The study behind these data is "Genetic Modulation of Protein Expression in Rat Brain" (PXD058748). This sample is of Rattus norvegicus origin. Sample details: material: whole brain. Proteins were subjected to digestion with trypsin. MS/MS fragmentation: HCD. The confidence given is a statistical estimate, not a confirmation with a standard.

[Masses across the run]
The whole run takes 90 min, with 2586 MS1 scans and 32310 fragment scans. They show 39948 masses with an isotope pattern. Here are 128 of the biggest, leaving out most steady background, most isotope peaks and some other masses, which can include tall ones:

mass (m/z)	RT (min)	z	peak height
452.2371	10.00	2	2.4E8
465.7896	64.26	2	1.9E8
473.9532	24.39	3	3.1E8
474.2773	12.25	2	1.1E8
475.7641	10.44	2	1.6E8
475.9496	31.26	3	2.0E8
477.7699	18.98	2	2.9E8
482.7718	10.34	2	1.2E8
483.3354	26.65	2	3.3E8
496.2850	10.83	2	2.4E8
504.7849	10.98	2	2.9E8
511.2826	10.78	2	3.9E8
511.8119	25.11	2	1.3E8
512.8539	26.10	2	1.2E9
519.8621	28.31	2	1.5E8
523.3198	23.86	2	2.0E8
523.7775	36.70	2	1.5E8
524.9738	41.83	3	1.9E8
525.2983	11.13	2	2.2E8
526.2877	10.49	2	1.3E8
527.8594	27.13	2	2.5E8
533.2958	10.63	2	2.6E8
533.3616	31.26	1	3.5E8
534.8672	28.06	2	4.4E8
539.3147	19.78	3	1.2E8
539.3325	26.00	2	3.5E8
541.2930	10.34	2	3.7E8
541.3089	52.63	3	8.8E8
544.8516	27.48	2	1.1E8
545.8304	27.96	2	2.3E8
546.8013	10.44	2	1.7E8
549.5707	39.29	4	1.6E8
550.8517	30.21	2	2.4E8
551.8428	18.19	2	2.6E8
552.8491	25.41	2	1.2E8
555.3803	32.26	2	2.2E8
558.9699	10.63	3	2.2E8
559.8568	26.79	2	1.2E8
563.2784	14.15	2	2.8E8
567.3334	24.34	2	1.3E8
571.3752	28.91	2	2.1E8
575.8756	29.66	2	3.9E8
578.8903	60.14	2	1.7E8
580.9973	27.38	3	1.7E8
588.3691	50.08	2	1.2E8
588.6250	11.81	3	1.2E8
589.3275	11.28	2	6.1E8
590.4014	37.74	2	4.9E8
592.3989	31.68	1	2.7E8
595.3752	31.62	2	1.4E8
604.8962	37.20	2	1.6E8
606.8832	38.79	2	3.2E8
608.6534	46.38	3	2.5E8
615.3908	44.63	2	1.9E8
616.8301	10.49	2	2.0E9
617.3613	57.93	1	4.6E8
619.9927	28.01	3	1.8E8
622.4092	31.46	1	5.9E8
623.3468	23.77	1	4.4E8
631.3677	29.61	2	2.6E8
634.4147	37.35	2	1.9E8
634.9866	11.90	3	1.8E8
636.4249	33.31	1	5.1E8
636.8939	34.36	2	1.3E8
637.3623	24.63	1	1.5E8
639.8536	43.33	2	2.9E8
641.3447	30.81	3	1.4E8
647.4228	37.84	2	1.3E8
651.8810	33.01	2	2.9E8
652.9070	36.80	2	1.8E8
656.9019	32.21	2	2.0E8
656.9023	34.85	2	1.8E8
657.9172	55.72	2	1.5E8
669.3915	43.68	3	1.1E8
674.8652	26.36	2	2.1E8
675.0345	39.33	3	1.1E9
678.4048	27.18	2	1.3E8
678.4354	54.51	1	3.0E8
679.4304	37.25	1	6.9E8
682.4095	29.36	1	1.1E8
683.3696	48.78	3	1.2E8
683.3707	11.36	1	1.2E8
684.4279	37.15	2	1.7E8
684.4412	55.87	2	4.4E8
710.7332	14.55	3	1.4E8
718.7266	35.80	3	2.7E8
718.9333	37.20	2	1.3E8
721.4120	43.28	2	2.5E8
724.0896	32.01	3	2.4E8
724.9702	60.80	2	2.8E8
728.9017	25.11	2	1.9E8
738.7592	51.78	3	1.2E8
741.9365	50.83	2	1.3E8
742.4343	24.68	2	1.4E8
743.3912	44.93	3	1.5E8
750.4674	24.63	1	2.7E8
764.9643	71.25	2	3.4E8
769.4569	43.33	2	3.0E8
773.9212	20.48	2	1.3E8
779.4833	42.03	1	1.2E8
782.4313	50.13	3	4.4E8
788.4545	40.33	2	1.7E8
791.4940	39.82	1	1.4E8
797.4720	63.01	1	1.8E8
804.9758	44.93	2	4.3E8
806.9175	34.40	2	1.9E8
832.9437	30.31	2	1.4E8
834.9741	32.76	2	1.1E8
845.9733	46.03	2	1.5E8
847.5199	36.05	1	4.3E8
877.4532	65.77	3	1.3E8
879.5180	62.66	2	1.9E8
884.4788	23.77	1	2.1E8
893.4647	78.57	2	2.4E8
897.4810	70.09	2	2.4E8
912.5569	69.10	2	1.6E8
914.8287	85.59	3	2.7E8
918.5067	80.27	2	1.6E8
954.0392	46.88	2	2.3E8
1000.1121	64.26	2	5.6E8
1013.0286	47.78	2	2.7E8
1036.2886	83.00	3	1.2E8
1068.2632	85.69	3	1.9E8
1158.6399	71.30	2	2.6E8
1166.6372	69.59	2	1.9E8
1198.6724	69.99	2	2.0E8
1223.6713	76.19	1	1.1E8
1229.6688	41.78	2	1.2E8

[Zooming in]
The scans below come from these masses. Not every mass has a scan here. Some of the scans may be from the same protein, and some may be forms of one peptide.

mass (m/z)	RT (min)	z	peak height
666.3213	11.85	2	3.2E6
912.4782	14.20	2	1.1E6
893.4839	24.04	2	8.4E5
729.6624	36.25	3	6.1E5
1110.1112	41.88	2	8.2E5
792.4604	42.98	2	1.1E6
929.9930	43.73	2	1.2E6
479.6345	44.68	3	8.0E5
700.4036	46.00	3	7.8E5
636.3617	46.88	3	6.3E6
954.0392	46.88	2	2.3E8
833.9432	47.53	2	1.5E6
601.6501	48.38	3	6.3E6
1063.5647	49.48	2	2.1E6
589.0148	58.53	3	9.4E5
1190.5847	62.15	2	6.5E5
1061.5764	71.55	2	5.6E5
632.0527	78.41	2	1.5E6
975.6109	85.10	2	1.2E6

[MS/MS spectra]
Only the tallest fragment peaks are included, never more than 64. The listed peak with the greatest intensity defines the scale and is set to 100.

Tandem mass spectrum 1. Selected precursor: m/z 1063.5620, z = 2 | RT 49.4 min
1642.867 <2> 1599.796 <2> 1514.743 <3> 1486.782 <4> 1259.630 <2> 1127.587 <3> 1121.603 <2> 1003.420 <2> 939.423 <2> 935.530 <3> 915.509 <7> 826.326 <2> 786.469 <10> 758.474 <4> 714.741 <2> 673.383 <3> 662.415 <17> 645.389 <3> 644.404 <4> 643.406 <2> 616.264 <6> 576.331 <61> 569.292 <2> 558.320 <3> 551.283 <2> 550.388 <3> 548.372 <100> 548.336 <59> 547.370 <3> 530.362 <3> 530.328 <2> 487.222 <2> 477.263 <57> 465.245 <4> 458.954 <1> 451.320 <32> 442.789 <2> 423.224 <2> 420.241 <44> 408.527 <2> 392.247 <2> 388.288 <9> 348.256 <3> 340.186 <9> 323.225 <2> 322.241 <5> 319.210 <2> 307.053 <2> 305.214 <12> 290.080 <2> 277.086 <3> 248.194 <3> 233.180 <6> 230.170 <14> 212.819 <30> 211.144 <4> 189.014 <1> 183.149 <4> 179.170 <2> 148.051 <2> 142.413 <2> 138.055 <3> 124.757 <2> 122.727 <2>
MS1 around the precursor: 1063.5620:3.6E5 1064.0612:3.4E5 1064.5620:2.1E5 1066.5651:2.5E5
Assignments: [(548.37, "y2"), (576.33, "b3"), (548.34, "a3"), (477.26, "b2"), (420.24, "b1"), (451.32, "y1"), (662.42, "y3"), (305.21, "tag ion"), (786.47, "b5"), (340.19, "int. PLE"), (915.51, "b6"), (616.26, "int. PLEM[Oxidation]E"), (183.15, "int. PL-CO"), (211.14, "int. PL"), (758.47, "y4-NH3"), (1486.78, "y10-CH4SO"), (644.40, "y3-H2O"), (558.32, "b3-H2O"), (1514.74, "b11-CH4SO"), (277.09, "int. EM[Oxidation]"), (935.53, "y5"), (1127.59, "b8-CH4SO"), (673.38, "b4"), (645.39, "y3-NH3"), (530.36, "y2-H2O"), (487.22, "int. PLEM[Oxidation]"), (290.08, "int. EC[Carbamidomethyl]"), (392.25, "a1")]
Top hit: [TMTpro]-DGVPLEM[Oxidation]EC[Carbamidomethyl]INPK[TMTpro], very strong

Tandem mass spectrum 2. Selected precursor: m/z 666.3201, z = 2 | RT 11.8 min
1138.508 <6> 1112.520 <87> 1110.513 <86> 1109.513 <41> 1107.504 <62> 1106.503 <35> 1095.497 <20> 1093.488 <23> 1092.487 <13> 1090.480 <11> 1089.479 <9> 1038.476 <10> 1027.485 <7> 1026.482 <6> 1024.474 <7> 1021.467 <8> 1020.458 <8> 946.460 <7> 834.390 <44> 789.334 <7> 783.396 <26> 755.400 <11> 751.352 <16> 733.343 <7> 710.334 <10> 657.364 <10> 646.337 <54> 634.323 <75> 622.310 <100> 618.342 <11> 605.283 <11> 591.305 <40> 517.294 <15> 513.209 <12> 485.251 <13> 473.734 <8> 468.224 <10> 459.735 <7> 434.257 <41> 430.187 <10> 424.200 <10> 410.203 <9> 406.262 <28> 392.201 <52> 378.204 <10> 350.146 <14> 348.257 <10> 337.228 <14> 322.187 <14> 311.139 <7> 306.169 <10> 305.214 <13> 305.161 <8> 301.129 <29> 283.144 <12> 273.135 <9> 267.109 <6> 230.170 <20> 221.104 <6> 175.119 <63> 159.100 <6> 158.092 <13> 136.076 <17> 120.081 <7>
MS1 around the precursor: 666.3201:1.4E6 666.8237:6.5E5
Assignments: [(622.31, "y4"), (634.32, "p-CH4SO^2"), (175.12, "y1"), (646.34, "b3-CH4SO"), (834.39, "y6-CH4SO"), (434.26, "b1"), (406.26, "a1"), (783.40, "b4-CH4SO"), (136.08, "imm(Y)"), (751.35, "y5"), (517.29, "b2-CH4SO"), (322.19, "y2"), (485.25, "y3"), (158.09, "y1-NH3"), (305.21, "tag ion"), (605.28, "y4-NH3"), (710.33, "b3"), (424.20, "b4^2"), (468.22, "y3-NH3"), (305.16, "y2-NH3"), (946.46, "b5-CH4SO"), (733.34, "y5-H2O"), (120.08, "imm(F)")]
Top hit: [TMTpro]-EM[Oxidation]EHYFR, very strong

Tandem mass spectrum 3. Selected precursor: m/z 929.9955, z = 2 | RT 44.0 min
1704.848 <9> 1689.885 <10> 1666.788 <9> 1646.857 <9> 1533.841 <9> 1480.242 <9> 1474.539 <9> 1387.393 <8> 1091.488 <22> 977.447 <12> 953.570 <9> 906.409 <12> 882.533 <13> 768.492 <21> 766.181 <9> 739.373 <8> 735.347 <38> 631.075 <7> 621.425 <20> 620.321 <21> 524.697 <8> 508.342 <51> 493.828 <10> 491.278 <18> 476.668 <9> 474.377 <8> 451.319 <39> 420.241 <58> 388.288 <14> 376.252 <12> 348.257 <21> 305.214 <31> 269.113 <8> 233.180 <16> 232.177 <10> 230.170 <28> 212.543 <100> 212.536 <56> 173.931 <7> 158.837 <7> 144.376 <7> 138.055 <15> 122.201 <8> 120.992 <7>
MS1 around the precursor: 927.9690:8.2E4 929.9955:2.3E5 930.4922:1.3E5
Assignments: [(420.24, "b1"), (508.34, "y2"), (451.32, "y1"), (735.35, "b4"), (305.21, "tag ion"), (1091.49, "b8"), (620.32, "b3"), (768.49, "y4"), (621.43, "y3"), (491.28, "b2"), (882.53, "y5"), (906.41, "b6"), (977.45, "b7"), (953.57, "y6")]
Top hit: [TMTpro]-DAEDGNANFLGK[TMTpro], very strong

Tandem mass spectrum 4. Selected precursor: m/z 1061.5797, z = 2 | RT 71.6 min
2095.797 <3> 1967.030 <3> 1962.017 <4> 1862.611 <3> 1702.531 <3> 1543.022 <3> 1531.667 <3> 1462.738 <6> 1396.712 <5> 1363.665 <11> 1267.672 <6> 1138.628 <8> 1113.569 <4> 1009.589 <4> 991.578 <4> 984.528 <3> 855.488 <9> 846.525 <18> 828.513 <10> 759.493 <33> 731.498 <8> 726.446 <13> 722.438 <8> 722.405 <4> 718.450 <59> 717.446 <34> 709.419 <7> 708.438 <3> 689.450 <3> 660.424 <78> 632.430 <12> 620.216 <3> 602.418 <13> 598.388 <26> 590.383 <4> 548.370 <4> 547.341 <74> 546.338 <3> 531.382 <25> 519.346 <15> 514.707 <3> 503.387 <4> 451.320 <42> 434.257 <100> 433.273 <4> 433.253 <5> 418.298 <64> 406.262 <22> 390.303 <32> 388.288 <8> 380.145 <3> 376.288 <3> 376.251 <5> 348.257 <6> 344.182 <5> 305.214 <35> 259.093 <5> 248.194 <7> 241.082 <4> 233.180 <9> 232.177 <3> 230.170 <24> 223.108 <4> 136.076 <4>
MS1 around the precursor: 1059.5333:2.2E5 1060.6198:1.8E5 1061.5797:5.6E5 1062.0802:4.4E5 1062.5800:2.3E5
Assignments: [(434.26, "b1"), (660.42, "b3"), (547.34, "b2"), (451.32, "y1"), (305.21, "tag ion"), (759.49, "b4"), (598.39, "y2"), (406.26, "a1"), (846.53, "b5"), (519.35, "a2"), (726.45, "y3"), (632.43, "a3"), (1363.67, "y8"), (828.51, "b5-H2O"), (855.49, "y4"), (1138.63, "b7"), (731.50, "a4"), (709.42, "y3-NH3"), (1462.74, "y9"), (1267.67, "b8"), (259.09, "int. EE"), (1396.71, "b9"), (991.58, "b6-H2O"), (136.08, "imm(Y)"), (1009.59, "b6"), (241.08, "int. EE-H2O"), (1113.57, "y6"), (984.53, "y5"), (380.15, "int. SYE"), (708.44, "y3-H2O")]
Top hit: [TMTpro]-ELLVSYEEEQFK[TMTpro], very strong

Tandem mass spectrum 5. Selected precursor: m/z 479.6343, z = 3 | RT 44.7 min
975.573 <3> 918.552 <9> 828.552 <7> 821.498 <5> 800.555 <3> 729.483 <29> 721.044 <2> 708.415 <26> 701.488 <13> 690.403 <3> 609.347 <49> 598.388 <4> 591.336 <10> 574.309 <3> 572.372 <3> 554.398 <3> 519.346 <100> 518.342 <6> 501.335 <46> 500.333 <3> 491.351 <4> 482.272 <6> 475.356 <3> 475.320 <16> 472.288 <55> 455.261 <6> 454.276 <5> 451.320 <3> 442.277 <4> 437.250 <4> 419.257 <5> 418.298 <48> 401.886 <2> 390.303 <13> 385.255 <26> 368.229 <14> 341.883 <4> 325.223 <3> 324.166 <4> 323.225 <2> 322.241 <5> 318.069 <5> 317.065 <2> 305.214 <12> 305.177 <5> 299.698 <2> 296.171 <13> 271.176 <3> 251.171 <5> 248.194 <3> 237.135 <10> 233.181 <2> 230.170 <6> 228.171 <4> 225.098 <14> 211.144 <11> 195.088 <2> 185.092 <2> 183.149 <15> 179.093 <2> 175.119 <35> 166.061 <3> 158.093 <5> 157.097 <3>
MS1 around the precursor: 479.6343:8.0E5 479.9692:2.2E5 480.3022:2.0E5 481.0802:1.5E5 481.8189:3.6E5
Assignments: [(519.35, "b2"), (472.29, "y4"), (609.35, "y5"), (418.30, "b1"), (501.34, "b2-H2O"), (175.12, "y1"), (729.48, "b4"), (385.26, "y3"), (708.42, "y6"), (183.15, "int. PI-CO"), (225.10, "int. HS"), (368.23, "y3-NH3"), (390.30, "a1"), (296.17, "y5-H2O^2"), (701.49, "a4"), (305.21, "tag ion"), (211.14, "int. PI"), (237.14, "int. VH"), (591.34, "y5-H2O"), (918.55, "y8"), (828.55, "b5"), (455.26, "y4-NH3"), (158.09, "y1-NH3"), (305.18, "y5^2"), (821.50, "y7"), (454.28, "y4-H2O"), (324.17, "int. VHS"), (437.25, "int. IVHS"), (598.39, "b3-H2O"), (491.35, "a2"), (690.40, "y6-H2O"), (800.56, "a5"), (271.18, "y2-NH3"), (157.10, "int. SP-CO"), (185.09, "int. SP")]
Top hit: [TMTpro]-LTPIVHSPLR, very strong

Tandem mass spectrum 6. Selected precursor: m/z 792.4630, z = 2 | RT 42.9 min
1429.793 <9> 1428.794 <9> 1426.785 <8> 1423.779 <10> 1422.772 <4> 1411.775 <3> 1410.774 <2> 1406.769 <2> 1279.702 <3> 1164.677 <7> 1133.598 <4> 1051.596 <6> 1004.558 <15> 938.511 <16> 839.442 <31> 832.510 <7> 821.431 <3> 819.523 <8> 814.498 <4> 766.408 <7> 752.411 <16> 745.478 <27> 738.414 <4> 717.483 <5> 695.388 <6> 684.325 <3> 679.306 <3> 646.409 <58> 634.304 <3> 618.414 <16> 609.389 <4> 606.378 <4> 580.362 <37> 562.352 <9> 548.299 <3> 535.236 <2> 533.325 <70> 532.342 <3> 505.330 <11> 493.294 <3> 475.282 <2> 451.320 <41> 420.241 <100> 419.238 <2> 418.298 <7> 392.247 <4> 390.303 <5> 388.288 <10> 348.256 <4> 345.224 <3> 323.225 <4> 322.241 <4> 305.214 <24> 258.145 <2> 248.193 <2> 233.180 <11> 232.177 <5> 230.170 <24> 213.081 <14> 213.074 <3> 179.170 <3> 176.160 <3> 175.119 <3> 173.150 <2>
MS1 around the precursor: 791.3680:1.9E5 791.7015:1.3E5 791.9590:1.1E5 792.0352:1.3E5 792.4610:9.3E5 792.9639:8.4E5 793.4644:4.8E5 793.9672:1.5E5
Assignments: [(420.24, "b1"), (533.33, "b2"), (646.41, "b3"), (451.32, "y1"), (580.36, "y2"), (839.44, "y5"), (745.48, "b4"), (305.21, "tag ion"), (618.41, "a3"), (938.51, "y6"), (752.41, "y4"), (1004.56, "b7"), (505.33, "a2"), (562.35, "y2-H2O"), (1164.68, "y8"), (832.51, "b5"), (1051.60, "y7"), (695.39, "y3"), (717.48, "a4"), (1133.60, "b8"), (392.25, "a1"), (814.50, "b5-H2O"), (821.43, "y5-H2O")]
Top hit: [TMTpro]-DLIVSGDEK[TMTpro], very strong

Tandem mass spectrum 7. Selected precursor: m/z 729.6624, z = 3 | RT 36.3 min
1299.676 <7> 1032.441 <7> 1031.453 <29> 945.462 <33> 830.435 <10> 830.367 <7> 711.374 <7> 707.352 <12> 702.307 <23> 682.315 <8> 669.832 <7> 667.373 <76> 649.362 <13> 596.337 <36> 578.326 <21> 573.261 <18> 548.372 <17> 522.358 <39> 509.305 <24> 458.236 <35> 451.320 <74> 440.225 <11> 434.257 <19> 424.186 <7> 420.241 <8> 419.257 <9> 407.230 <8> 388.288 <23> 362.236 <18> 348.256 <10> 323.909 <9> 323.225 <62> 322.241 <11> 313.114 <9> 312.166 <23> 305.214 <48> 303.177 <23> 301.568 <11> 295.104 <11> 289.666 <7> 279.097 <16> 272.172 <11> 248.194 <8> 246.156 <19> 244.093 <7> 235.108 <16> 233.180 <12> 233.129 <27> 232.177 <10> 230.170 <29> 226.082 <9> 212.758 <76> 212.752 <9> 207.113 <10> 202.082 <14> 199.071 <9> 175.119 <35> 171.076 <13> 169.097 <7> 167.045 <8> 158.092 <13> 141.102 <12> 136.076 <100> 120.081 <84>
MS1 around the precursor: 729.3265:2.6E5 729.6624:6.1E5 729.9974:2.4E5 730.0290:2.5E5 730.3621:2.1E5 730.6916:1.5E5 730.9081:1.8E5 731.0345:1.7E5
Assignments: [(136.08, "imm(Y)"), (120.08, "imm(F)"), (667.37, "b4"), (305.21, "tag ion"), (596.34, "b3"), (458.24, "y4-CH4SO"), (175.12, "y1"), (945.46, "b6"), (509.31, "b2"), (702.31, "y6-CH4SO"), (578.33, "b3-H2O"), (246.16, "y2"), (573.26, "y5-CH4SO"), (362.24, "b1"), (649.36, "b4-H2O"), (158.09, "y1-NH3"), (830.44, "b5"), (830.37, "y7-CH4SO")]
Top hit: [TMTpro]-GFSAYDFSNQEDEM[Oxidation]AR, very strong

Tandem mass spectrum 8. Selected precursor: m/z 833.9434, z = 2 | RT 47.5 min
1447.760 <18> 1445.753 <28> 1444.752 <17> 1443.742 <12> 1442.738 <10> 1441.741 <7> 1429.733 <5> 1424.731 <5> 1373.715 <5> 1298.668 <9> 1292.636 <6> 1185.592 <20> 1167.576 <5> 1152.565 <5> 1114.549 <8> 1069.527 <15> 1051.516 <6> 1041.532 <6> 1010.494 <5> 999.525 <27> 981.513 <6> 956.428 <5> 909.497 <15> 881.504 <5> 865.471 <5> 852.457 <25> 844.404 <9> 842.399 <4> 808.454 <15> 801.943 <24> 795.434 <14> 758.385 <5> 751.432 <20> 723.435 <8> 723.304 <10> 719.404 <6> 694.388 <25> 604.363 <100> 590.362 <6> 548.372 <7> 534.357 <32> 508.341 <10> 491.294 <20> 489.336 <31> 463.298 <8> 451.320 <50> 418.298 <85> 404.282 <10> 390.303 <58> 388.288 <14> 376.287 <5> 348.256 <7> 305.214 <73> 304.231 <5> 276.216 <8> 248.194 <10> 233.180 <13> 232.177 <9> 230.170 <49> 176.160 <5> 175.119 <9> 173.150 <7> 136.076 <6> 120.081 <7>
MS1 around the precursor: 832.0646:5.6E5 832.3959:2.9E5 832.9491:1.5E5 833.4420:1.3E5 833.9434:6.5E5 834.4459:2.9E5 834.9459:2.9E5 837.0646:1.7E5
Assignments: [(604.36, "b3"), (418.30, "b1"), (305.21, "tag ion"), (390.30, "a1"), (451.32, "y1"), (534.36, "y2-CH4SO"), (489.34, "b2"), (999.53, "y6-CH4SO"), (694.39, "y3-CH4SO"), (852.46, "y5-CH4SO"), (801.94, "p-CH4SO^2"), (751.43, "b4"), (1185.59, "y8-CH4SO"), (909.50, "b6"), (1069.53, "b7"), (808.45, "b5"), (795.43, "y4-CH4SO"), (1114.55, "y7-CH4SO"), (723.44, "a4"), (120.08, "imm(F)"), (1051.52, "b7-H2O"), (1041.53, "a7"), (881.50, "a6"), (758.39, "y3"), (1152.57, "b8-CH4SO"), (842.40, "y4-NH3")]
Top hit: [TMTpro]-LADFGTC[Carbamidomethyl]M[Oxidation]K[TMTpro], very strong

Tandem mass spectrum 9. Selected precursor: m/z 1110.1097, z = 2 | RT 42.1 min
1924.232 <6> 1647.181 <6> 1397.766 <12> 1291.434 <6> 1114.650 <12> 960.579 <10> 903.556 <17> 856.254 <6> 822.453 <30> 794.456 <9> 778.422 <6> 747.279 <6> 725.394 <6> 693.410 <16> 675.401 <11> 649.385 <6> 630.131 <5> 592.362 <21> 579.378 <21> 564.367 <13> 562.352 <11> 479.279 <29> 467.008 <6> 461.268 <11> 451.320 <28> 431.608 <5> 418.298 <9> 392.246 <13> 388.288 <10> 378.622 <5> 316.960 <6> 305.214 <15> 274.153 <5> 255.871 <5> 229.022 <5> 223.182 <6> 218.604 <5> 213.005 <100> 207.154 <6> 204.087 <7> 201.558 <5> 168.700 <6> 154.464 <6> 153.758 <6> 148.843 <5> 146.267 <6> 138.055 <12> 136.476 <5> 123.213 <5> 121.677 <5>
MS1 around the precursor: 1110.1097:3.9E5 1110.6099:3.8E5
Assignments: [(822.45, "b5"), (479.28, "b2"), (451.32, "y1"), (592.36, "b3"), (579.38, "y2"), (903.56, "y5"), (693.41, "b4"), (305.21, "tag ion"), (392.25, "b1"), (564.37, "a3"), (1397.77, "y11"), (1114.65, "y8"), (461.27, "b2-H2O"), (562.35, "y2-NH3"), (675.40, "b4-H2O"), (960.58, "y6"), (794.46, "a5")]
Top hit: [TMTpro]-SSITEPEGPGGPNIQK[TMTpro], very strong

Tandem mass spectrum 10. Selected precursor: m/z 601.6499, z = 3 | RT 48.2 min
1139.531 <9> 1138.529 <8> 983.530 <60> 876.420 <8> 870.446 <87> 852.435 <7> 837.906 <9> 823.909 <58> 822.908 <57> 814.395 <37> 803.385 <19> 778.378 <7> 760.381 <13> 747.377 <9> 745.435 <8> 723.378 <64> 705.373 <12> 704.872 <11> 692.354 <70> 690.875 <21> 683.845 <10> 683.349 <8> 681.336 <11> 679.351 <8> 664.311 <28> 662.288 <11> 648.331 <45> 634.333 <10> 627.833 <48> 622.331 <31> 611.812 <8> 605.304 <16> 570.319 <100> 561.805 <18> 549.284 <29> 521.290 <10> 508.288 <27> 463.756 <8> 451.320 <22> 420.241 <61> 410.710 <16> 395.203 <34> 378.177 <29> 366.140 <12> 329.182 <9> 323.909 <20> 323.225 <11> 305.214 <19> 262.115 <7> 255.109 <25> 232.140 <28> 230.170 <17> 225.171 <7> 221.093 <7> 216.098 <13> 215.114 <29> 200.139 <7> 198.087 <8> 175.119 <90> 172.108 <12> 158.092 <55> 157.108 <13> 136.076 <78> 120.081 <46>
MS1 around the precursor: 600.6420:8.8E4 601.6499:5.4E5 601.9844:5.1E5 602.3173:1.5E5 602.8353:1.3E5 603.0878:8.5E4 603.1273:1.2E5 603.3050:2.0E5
Assignments: [(570.32, "y9^2"), (175.12, "y1"), (870.45, "y7"), (136.08, "imm(Y)"), (692.35, "y11^2"), (723.38, "y6"), (420.24, "b1"), (983.53, "y8"), (158.09, "y1-NH3"), (627.83, "y10^2"), (120.08, "imm(F)"), (648.33, "b8^2"), (395.20, "y3"), (622.33, "y5"), (215.11, "y2-NH3"), (378.18, "y3-NH3"), (549.28, "b2"), (664.31, "b3"), (232.14, "y2"), (508.29, "y4"), (305.21, "tag ion"), (803.39, "b4-NH3"), (561.81, "y9-NH3^2"), (410.71, "b4^2"), (605.30, "y5-NH3"), (216.10, "int. TN"), (157.11, "y1-H2O"), (705.37, "y6-H2O"), (704.87, "b9^2"), (683.85, "y11-NH3^2"), (521.29, "a2"), (329.18, "int. TNL"), (198.09, "int. TN-H2O"), (683.35, "y11-H2O^2"), (852.44, "y7-H2O"), (221.09, "int. YG")]
Top hit: [TMTpro]-DEDRIFTNLYGR, very strong

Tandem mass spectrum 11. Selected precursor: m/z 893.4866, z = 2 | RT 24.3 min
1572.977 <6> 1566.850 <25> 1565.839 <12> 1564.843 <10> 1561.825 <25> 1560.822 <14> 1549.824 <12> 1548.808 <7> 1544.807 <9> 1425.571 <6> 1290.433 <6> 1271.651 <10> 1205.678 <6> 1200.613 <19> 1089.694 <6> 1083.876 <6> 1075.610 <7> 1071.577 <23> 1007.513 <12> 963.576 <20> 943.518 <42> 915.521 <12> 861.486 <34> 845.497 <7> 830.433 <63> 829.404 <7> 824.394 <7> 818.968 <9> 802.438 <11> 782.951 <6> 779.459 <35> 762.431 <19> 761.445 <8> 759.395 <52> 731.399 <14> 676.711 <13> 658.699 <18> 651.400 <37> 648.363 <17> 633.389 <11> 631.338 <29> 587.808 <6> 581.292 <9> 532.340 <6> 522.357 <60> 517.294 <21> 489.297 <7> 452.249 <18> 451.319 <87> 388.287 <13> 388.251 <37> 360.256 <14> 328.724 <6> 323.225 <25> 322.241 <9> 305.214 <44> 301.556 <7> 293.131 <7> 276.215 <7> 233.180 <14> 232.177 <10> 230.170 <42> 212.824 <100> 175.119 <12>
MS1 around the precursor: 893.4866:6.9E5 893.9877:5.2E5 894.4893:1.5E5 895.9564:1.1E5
Assignments: [(451.32, "y1"), (830.43, "b5-CH4SO"), (522.36, "y2"), (759.40, "b4-CH4SO"), (305.21, "tag ion"), (943.52, "b6-CH4SO"), (651.40, "y3"), (779.46, "y4"), (861.49, "p-CH4SO^2"), (631.34, "b3-CH4SO"), (1071.58, "b7-CH4SO"), (517.29, "b2-CH4SO"), (963.58, "y6"), (1200.61, "b8-CH4SO"), (762.43, "y4-NH3"), (452.25, "b1"), (1007.51, "b6"), (633.39, "y3-H2O"), (1271.65, "b9-CH4SO"), (581.29, "b2"), (761.45, "y4-H2O"), (1205.68, "y8")]
Top hit: [TMTpro]-M[Oxidation]ENQALQEAK[TMTpro], very strong

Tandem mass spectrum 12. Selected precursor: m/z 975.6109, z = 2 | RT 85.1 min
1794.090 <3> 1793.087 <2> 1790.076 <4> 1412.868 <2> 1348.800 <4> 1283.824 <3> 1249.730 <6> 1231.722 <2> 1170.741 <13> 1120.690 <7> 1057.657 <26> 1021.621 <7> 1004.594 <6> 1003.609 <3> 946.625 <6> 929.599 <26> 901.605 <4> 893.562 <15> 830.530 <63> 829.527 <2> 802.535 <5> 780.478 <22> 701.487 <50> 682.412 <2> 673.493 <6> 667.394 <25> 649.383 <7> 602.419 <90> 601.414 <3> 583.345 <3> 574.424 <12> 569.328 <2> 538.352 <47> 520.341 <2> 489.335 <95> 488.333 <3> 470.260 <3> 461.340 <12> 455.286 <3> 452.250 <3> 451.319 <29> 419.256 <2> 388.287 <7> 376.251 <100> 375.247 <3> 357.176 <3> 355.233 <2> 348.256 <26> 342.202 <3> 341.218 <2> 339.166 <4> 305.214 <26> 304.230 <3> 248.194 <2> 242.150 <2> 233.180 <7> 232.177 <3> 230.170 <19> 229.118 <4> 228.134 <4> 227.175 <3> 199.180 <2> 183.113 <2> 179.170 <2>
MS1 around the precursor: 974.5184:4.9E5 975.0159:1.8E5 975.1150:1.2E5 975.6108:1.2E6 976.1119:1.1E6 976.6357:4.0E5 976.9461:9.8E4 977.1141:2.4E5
Assignments: [(376.25, "b1"), (489.34, "b2"), (602.42, "b3"), (830.53, "b5"), (701.49, "b4"), (538.35, "y2"), (451.32, "y1"), (348.26, "a1"), (929.60, "b6"), (1057.66, "b7"), (305.21, "tag ion"), (667.39, "y3"), (780.48, "y4"), (893.56, "y5"), (1170.74, "b8"), (574.42, "a3"), (461.34, "a2"), (1021.62, "y6"), (649.38, "y3-H2O"), (1120.69, "y7"), (1249.73, "y8"), (673.49, "a4"), (1004.59, "y6-NH3"), (802.54, "a5"), (339.17, "int. EVQ-H2O"), (228.13, "int. VQ"), (1348.80, "y9"), (229.12, "int. VE"), (901.61, "a6"), (357.18, "int. EVQ"), (1283.82, "b9"), (1003.61, "y6-H2O"), (342.20, "int. LVE"), (470.26, "int. EVQL"), (455.29, "int. LLVE"), (227.18, "int. LL"), (520.34, "y2-H2O"), (242.15, "int. QL"), (1412.87, "b10"), (355.23, "int. QLL"), (199.18, "int. LL-CO"), (341.22, "int. VQL"), (1231.72, "y8-H2O")]
Top hit: [TMTpro]-ALLVEVQLLESK[TMTpro], very strong

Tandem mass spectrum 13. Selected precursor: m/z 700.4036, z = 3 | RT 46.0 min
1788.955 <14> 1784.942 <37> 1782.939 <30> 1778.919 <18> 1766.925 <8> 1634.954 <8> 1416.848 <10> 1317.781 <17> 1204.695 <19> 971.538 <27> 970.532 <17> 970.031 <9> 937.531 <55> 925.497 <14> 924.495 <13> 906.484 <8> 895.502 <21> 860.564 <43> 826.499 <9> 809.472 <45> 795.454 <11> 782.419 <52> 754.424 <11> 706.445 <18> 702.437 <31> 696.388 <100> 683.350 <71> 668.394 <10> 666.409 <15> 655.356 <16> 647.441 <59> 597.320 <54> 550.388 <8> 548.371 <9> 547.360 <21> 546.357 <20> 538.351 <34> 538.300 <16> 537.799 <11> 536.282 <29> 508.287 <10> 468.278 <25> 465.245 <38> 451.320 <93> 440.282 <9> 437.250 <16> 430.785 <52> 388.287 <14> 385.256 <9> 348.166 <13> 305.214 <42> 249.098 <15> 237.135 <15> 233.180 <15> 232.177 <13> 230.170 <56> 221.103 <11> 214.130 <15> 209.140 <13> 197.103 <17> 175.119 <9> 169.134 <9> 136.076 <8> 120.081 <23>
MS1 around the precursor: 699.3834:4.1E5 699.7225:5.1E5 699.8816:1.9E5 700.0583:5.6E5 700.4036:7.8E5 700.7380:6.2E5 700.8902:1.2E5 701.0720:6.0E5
Assignments: [(451.32, "y1"), (683.35, "b3"), (647.44, "y3"), (430.79, "y5^2"), (782.42, "b4"), (809.47, "y12-NH3^2"), (860.56, "y5"), (305.21, "tag ion"), (465.25, "b1"), (536.28, "b2"), (120.08, "imm(F)"), (895.50, "b5"), (1204.70, "y8"), (1317.78, "y9"), (655.36, "a3"), (437.25, "a1"), (214.13, "int. GR"), (754.42, "a4"), (1416.85, "y10"), (508.29, "a2"), (550.39, "y2"), (1634.95, "y12")]
Top hit: [TMTpro]-C[Carbamidomethyl]AFVLTQDGRPVK[TMTpro], very strong

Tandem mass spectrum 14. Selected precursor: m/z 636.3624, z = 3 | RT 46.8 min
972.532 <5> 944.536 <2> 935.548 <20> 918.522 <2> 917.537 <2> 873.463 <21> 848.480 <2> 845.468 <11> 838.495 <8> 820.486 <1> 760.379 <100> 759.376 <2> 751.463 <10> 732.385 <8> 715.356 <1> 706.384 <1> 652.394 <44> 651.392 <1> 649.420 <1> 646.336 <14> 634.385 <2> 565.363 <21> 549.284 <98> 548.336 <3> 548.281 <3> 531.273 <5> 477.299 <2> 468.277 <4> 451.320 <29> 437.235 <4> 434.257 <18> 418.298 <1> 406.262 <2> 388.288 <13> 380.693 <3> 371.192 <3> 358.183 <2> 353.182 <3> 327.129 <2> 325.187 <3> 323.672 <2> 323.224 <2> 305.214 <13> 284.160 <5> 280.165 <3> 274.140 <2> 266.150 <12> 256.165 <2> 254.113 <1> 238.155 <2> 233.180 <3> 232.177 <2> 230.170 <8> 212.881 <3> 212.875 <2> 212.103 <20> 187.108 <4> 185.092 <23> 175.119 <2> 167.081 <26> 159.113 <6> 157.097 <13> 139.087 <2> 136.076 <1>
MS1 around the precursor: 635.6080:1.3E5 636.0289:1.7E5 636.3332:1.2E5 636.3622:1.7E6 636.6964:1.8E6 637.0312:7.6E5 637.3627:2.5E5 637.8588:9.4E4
Assignments: [(760.38, "b4"), (549.28, "b2"), (652.39, "y3"), (451.32, "y1"), (167.08, "int. PS-H2O"), (185.09, "int. PS"), (873.46, "b5"), (565.36, "y2"), (212.10, "int. PN"), (935.55, "y6"), (434.26, "b1"), (646.34, "b3"), (305.21, "tag ion"), (157.10, "int. PS-CO"), (266.15, "int. VPS-H2O"), (845.47, "a5"), (751.46, "y4"), (732.39, "a4"), (838.50, "y5"), (159.11, "int. SV-CO"), (284.16, "int. VPS"), (531.27, "b2-H2O"), (972.53, "b6"), (468.28, "y6^2"), (187.11, "int. SV"), (548.34, "y2-NH3"), (371.19, "int. PSVS"), (325.19, "int. PNL"), (406.26, "a1"), (634.39, "y3-H2O"), (944.54, "a6"), (918.52, "y6-NH3"), (327.13, "int. DPN"), (274.14, "int. SVS"), (917.54, "y6-H2O"), (820.49, "y5-H2O")]
Top hit: [TMTpro]-EDPNLVPSVSNK[TMTpro], very strong

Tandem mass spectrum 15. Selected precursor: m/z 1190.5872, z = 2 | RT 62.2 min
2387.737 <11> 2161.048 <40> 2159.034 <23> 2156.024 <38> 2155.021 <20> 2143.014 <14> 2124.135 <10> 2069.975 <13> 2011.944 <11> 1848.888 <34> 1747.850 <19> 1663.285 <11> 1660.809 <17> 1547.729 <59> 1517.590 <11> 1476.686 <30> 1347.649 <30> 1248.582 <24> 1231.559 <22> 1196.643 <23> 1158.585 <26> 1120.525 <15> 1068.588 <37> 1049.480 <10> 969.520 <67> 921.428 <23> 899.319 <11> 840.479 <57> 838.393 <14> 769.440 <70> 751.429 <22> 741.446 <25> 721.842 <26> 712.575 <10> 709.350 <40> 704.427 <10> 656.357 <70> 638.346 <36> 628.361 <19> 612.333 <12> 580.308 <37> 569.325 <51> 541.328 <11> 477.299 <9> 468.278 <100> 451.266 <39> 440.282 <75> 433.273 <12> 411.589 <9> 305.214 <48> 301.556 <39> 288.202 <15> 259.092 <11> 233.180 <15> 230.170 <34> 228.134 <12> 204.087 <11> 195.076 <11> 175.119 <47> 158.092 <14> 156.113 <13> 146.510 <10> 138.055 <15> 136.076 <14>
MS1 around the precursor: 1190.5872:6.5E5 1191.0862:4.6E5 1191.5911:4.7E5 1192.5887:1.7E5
Assignments: [(468.28, "b1"), (440.28, "a1"), (656.36, "b3"), (769.44, "b4"), (969.52, "b6"), (1547.73, "y13-CH4SO"), (840.48, "b5"), (569.33, "b2"), (305.21, "tag ion"), (175.12, "y1"), (709.35, "y5"), (451.27, "y3"), (580.31, "y4"), (1068.59, "b7"), (638.35, "b3-H2O"), (1848.89, "y16-CH4SO"), (1347.65, "y11-CH4SO"), (1476.69, "y12-CH4SO"), (1158.59, "p-CH4SO^2"), (741.45, "a4"), (1248.58, "y10-CH4SO"), (921.43, "y7-CH4SO"), (1196.64, "b8"), (751.43, "b4-H2O"), (628.36, "a3"), (1747.85, "y15-CH4SO"), (1660.81, "y14-CH4SO"), (288.20, "y2"), (1120.53, "y9-CH4SO"), (838.39, "y6"), (136.08, "imm(Y)"), (158.09, "y1-NH3"), (228.13, "int. VQ"), (541.33, "a2"), (259.09, "int. EE")]
Top hit: [TMTpro]-YTSIAEVQAQM[Oxidation]EEEYLR, very strong

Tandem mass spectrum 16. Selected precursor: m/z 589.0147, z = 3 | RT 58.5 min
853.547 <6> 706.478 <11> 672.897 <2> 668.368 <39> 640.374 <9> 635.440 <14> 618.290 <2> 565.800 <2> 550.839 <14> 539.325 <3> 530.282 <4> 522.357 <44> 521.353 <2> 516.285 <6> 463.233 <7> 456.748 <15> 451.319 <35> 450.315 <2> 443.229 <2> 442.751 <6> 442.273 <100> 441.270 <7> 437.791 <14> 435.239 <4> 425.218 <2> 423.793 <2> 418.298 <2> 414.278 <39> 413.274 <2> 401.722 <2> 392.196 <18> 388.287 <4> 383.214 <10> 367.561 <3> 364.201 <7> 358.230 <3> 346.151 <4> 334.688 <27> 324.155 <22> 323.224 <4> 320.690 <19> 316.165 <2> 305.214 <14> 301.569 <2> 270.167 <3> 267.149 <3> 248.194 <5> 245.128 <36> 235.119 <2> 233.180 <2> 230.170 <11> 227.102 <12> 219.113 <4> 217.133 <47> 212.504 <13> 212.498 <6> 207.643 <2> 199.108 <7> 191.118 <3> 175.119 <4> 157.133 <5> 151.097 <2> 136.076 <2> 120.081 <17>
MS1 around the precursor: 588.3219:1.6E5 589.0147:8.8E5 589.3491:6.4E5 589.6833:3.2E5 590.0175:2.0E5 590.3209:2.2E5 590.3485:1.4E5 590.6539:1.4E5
Assignments: [(442.27, "b1"), (217.13, "int. PF-CO"), (522.36, "y2"), (414.28, "a1"), (668.37, "b3"), (245.13, "int. PF"), (451.32, "y1"), (334.69, "b3^2"), (324.16, "int. PEP"), (392.20, "int. PFF"), (120.08, "imm(F)"), (456.75, "b5^2"), (305.21, "tag ion"), (635.44, "y3"), (227.10, "int. PE"), (706.48, "y4"), (383.21, "b4^2"), (640.37, "a3"), (199.11, "int. PE-CO"), (463.23, "int. PFFA"), (853.55, "y5"), (219.11, "int. FA"), (530.28, "b6^2"), (539.33, "b2"), (270.17, "b2^2"), (191.12, "int. FA-CO"), (618.29, "int. PEPFF"), (565.80, "b7^2")]
Top hit: [TMTpro]-HPEPFFALAK[TMTpro], very strong

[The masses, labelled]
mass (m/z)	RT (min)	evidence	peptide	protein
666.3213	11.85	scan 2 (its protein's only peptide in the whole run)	[TMTpro]-EM[Oxidation]EHYFR	Pgm3 (rests on one peptide)
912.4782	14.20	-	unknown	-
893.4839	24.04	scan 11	[TMTpro]-M[Oxidation]ENQALQEAK[TMTpro]	Arfgef1
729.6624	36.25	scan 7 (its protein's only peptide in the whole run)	[TMTpro]-GFSAYDFSNQEDEM[Oxidation]AR	Ctso (rests on one peptide)
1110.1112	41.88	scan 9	[TMTpro]-SSITEPEGPGGPNIQK[TMTpro]	Ppp1r13b
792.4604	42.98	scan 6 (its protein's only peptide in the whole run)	[TMTpro]-DLIVSGDEK[TMTpro]	Gemin5 (rests on one peptide)
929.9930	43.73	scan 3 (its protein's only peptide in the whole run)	[TMTpro]-DAEDGNANFLGK[TMTpro]	Gucy1a1 (rests on one peptide)
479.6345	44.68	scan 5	[TMTpro]-LTPIVHSPLR	Ppp1r13b
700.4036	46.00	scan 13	[TMTpro]-C[Carbamidomethyl]AFVLTQDGRPVK[TMTpro]	Renbp
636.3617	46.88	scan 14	[TMTpro]-EDPNLVPSVSNK[TMTpro]	Cox5b
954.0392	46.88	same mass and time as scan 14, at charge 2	[TMTpro]-EDPNLVPSVSNK[TMTpro]	Cox5b
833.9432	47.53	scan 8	[TMTpro]-LADFGTC[Carbamidomethyl]M[Oxidation]K[TMTpro]	Rock2 (or a close relative)
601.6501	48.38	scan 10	[TMTpro]-DEDRIFTNLYGR	Ndufv1
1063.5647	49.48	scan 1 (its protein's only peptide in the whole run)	[TMTpro]-DGVPLEM[Oxidation]EC[Carbamidomethyl]INPK[TMTpro]	Cpne2 (rests on one peptide)
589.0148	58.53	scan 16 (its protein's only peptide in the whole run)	[TMTpro]-HPEPFFALAK[TMTpro]	Sirt2 (rests on one peptide)
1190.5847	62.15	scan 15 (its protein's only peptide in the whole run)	[TMTpro]-YTSIAEVQAQM[Oxidation]EEEYLR	Strip1 (rests on one peptide)
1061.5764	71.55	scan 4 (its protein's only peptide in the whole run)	[TMTpro]-ELLVSYEEEQFK[TMTpro]	Las1l (rests on one peptide)
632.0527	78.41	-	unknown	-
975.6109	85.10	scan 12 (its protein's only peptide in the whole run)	[TMTpro]-ALLVEVQLLESK[TMTpro]	Psmd11 (rests on one peptide)

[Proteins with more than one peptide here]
- Scans 5 and 9: 2 peptides of Protein phosphatase 1, regulatory subunit 13B (Ppp1r13b, A0ABK0LM46). These scans cover residues 771-780 and 805-820 of its 1185 residues.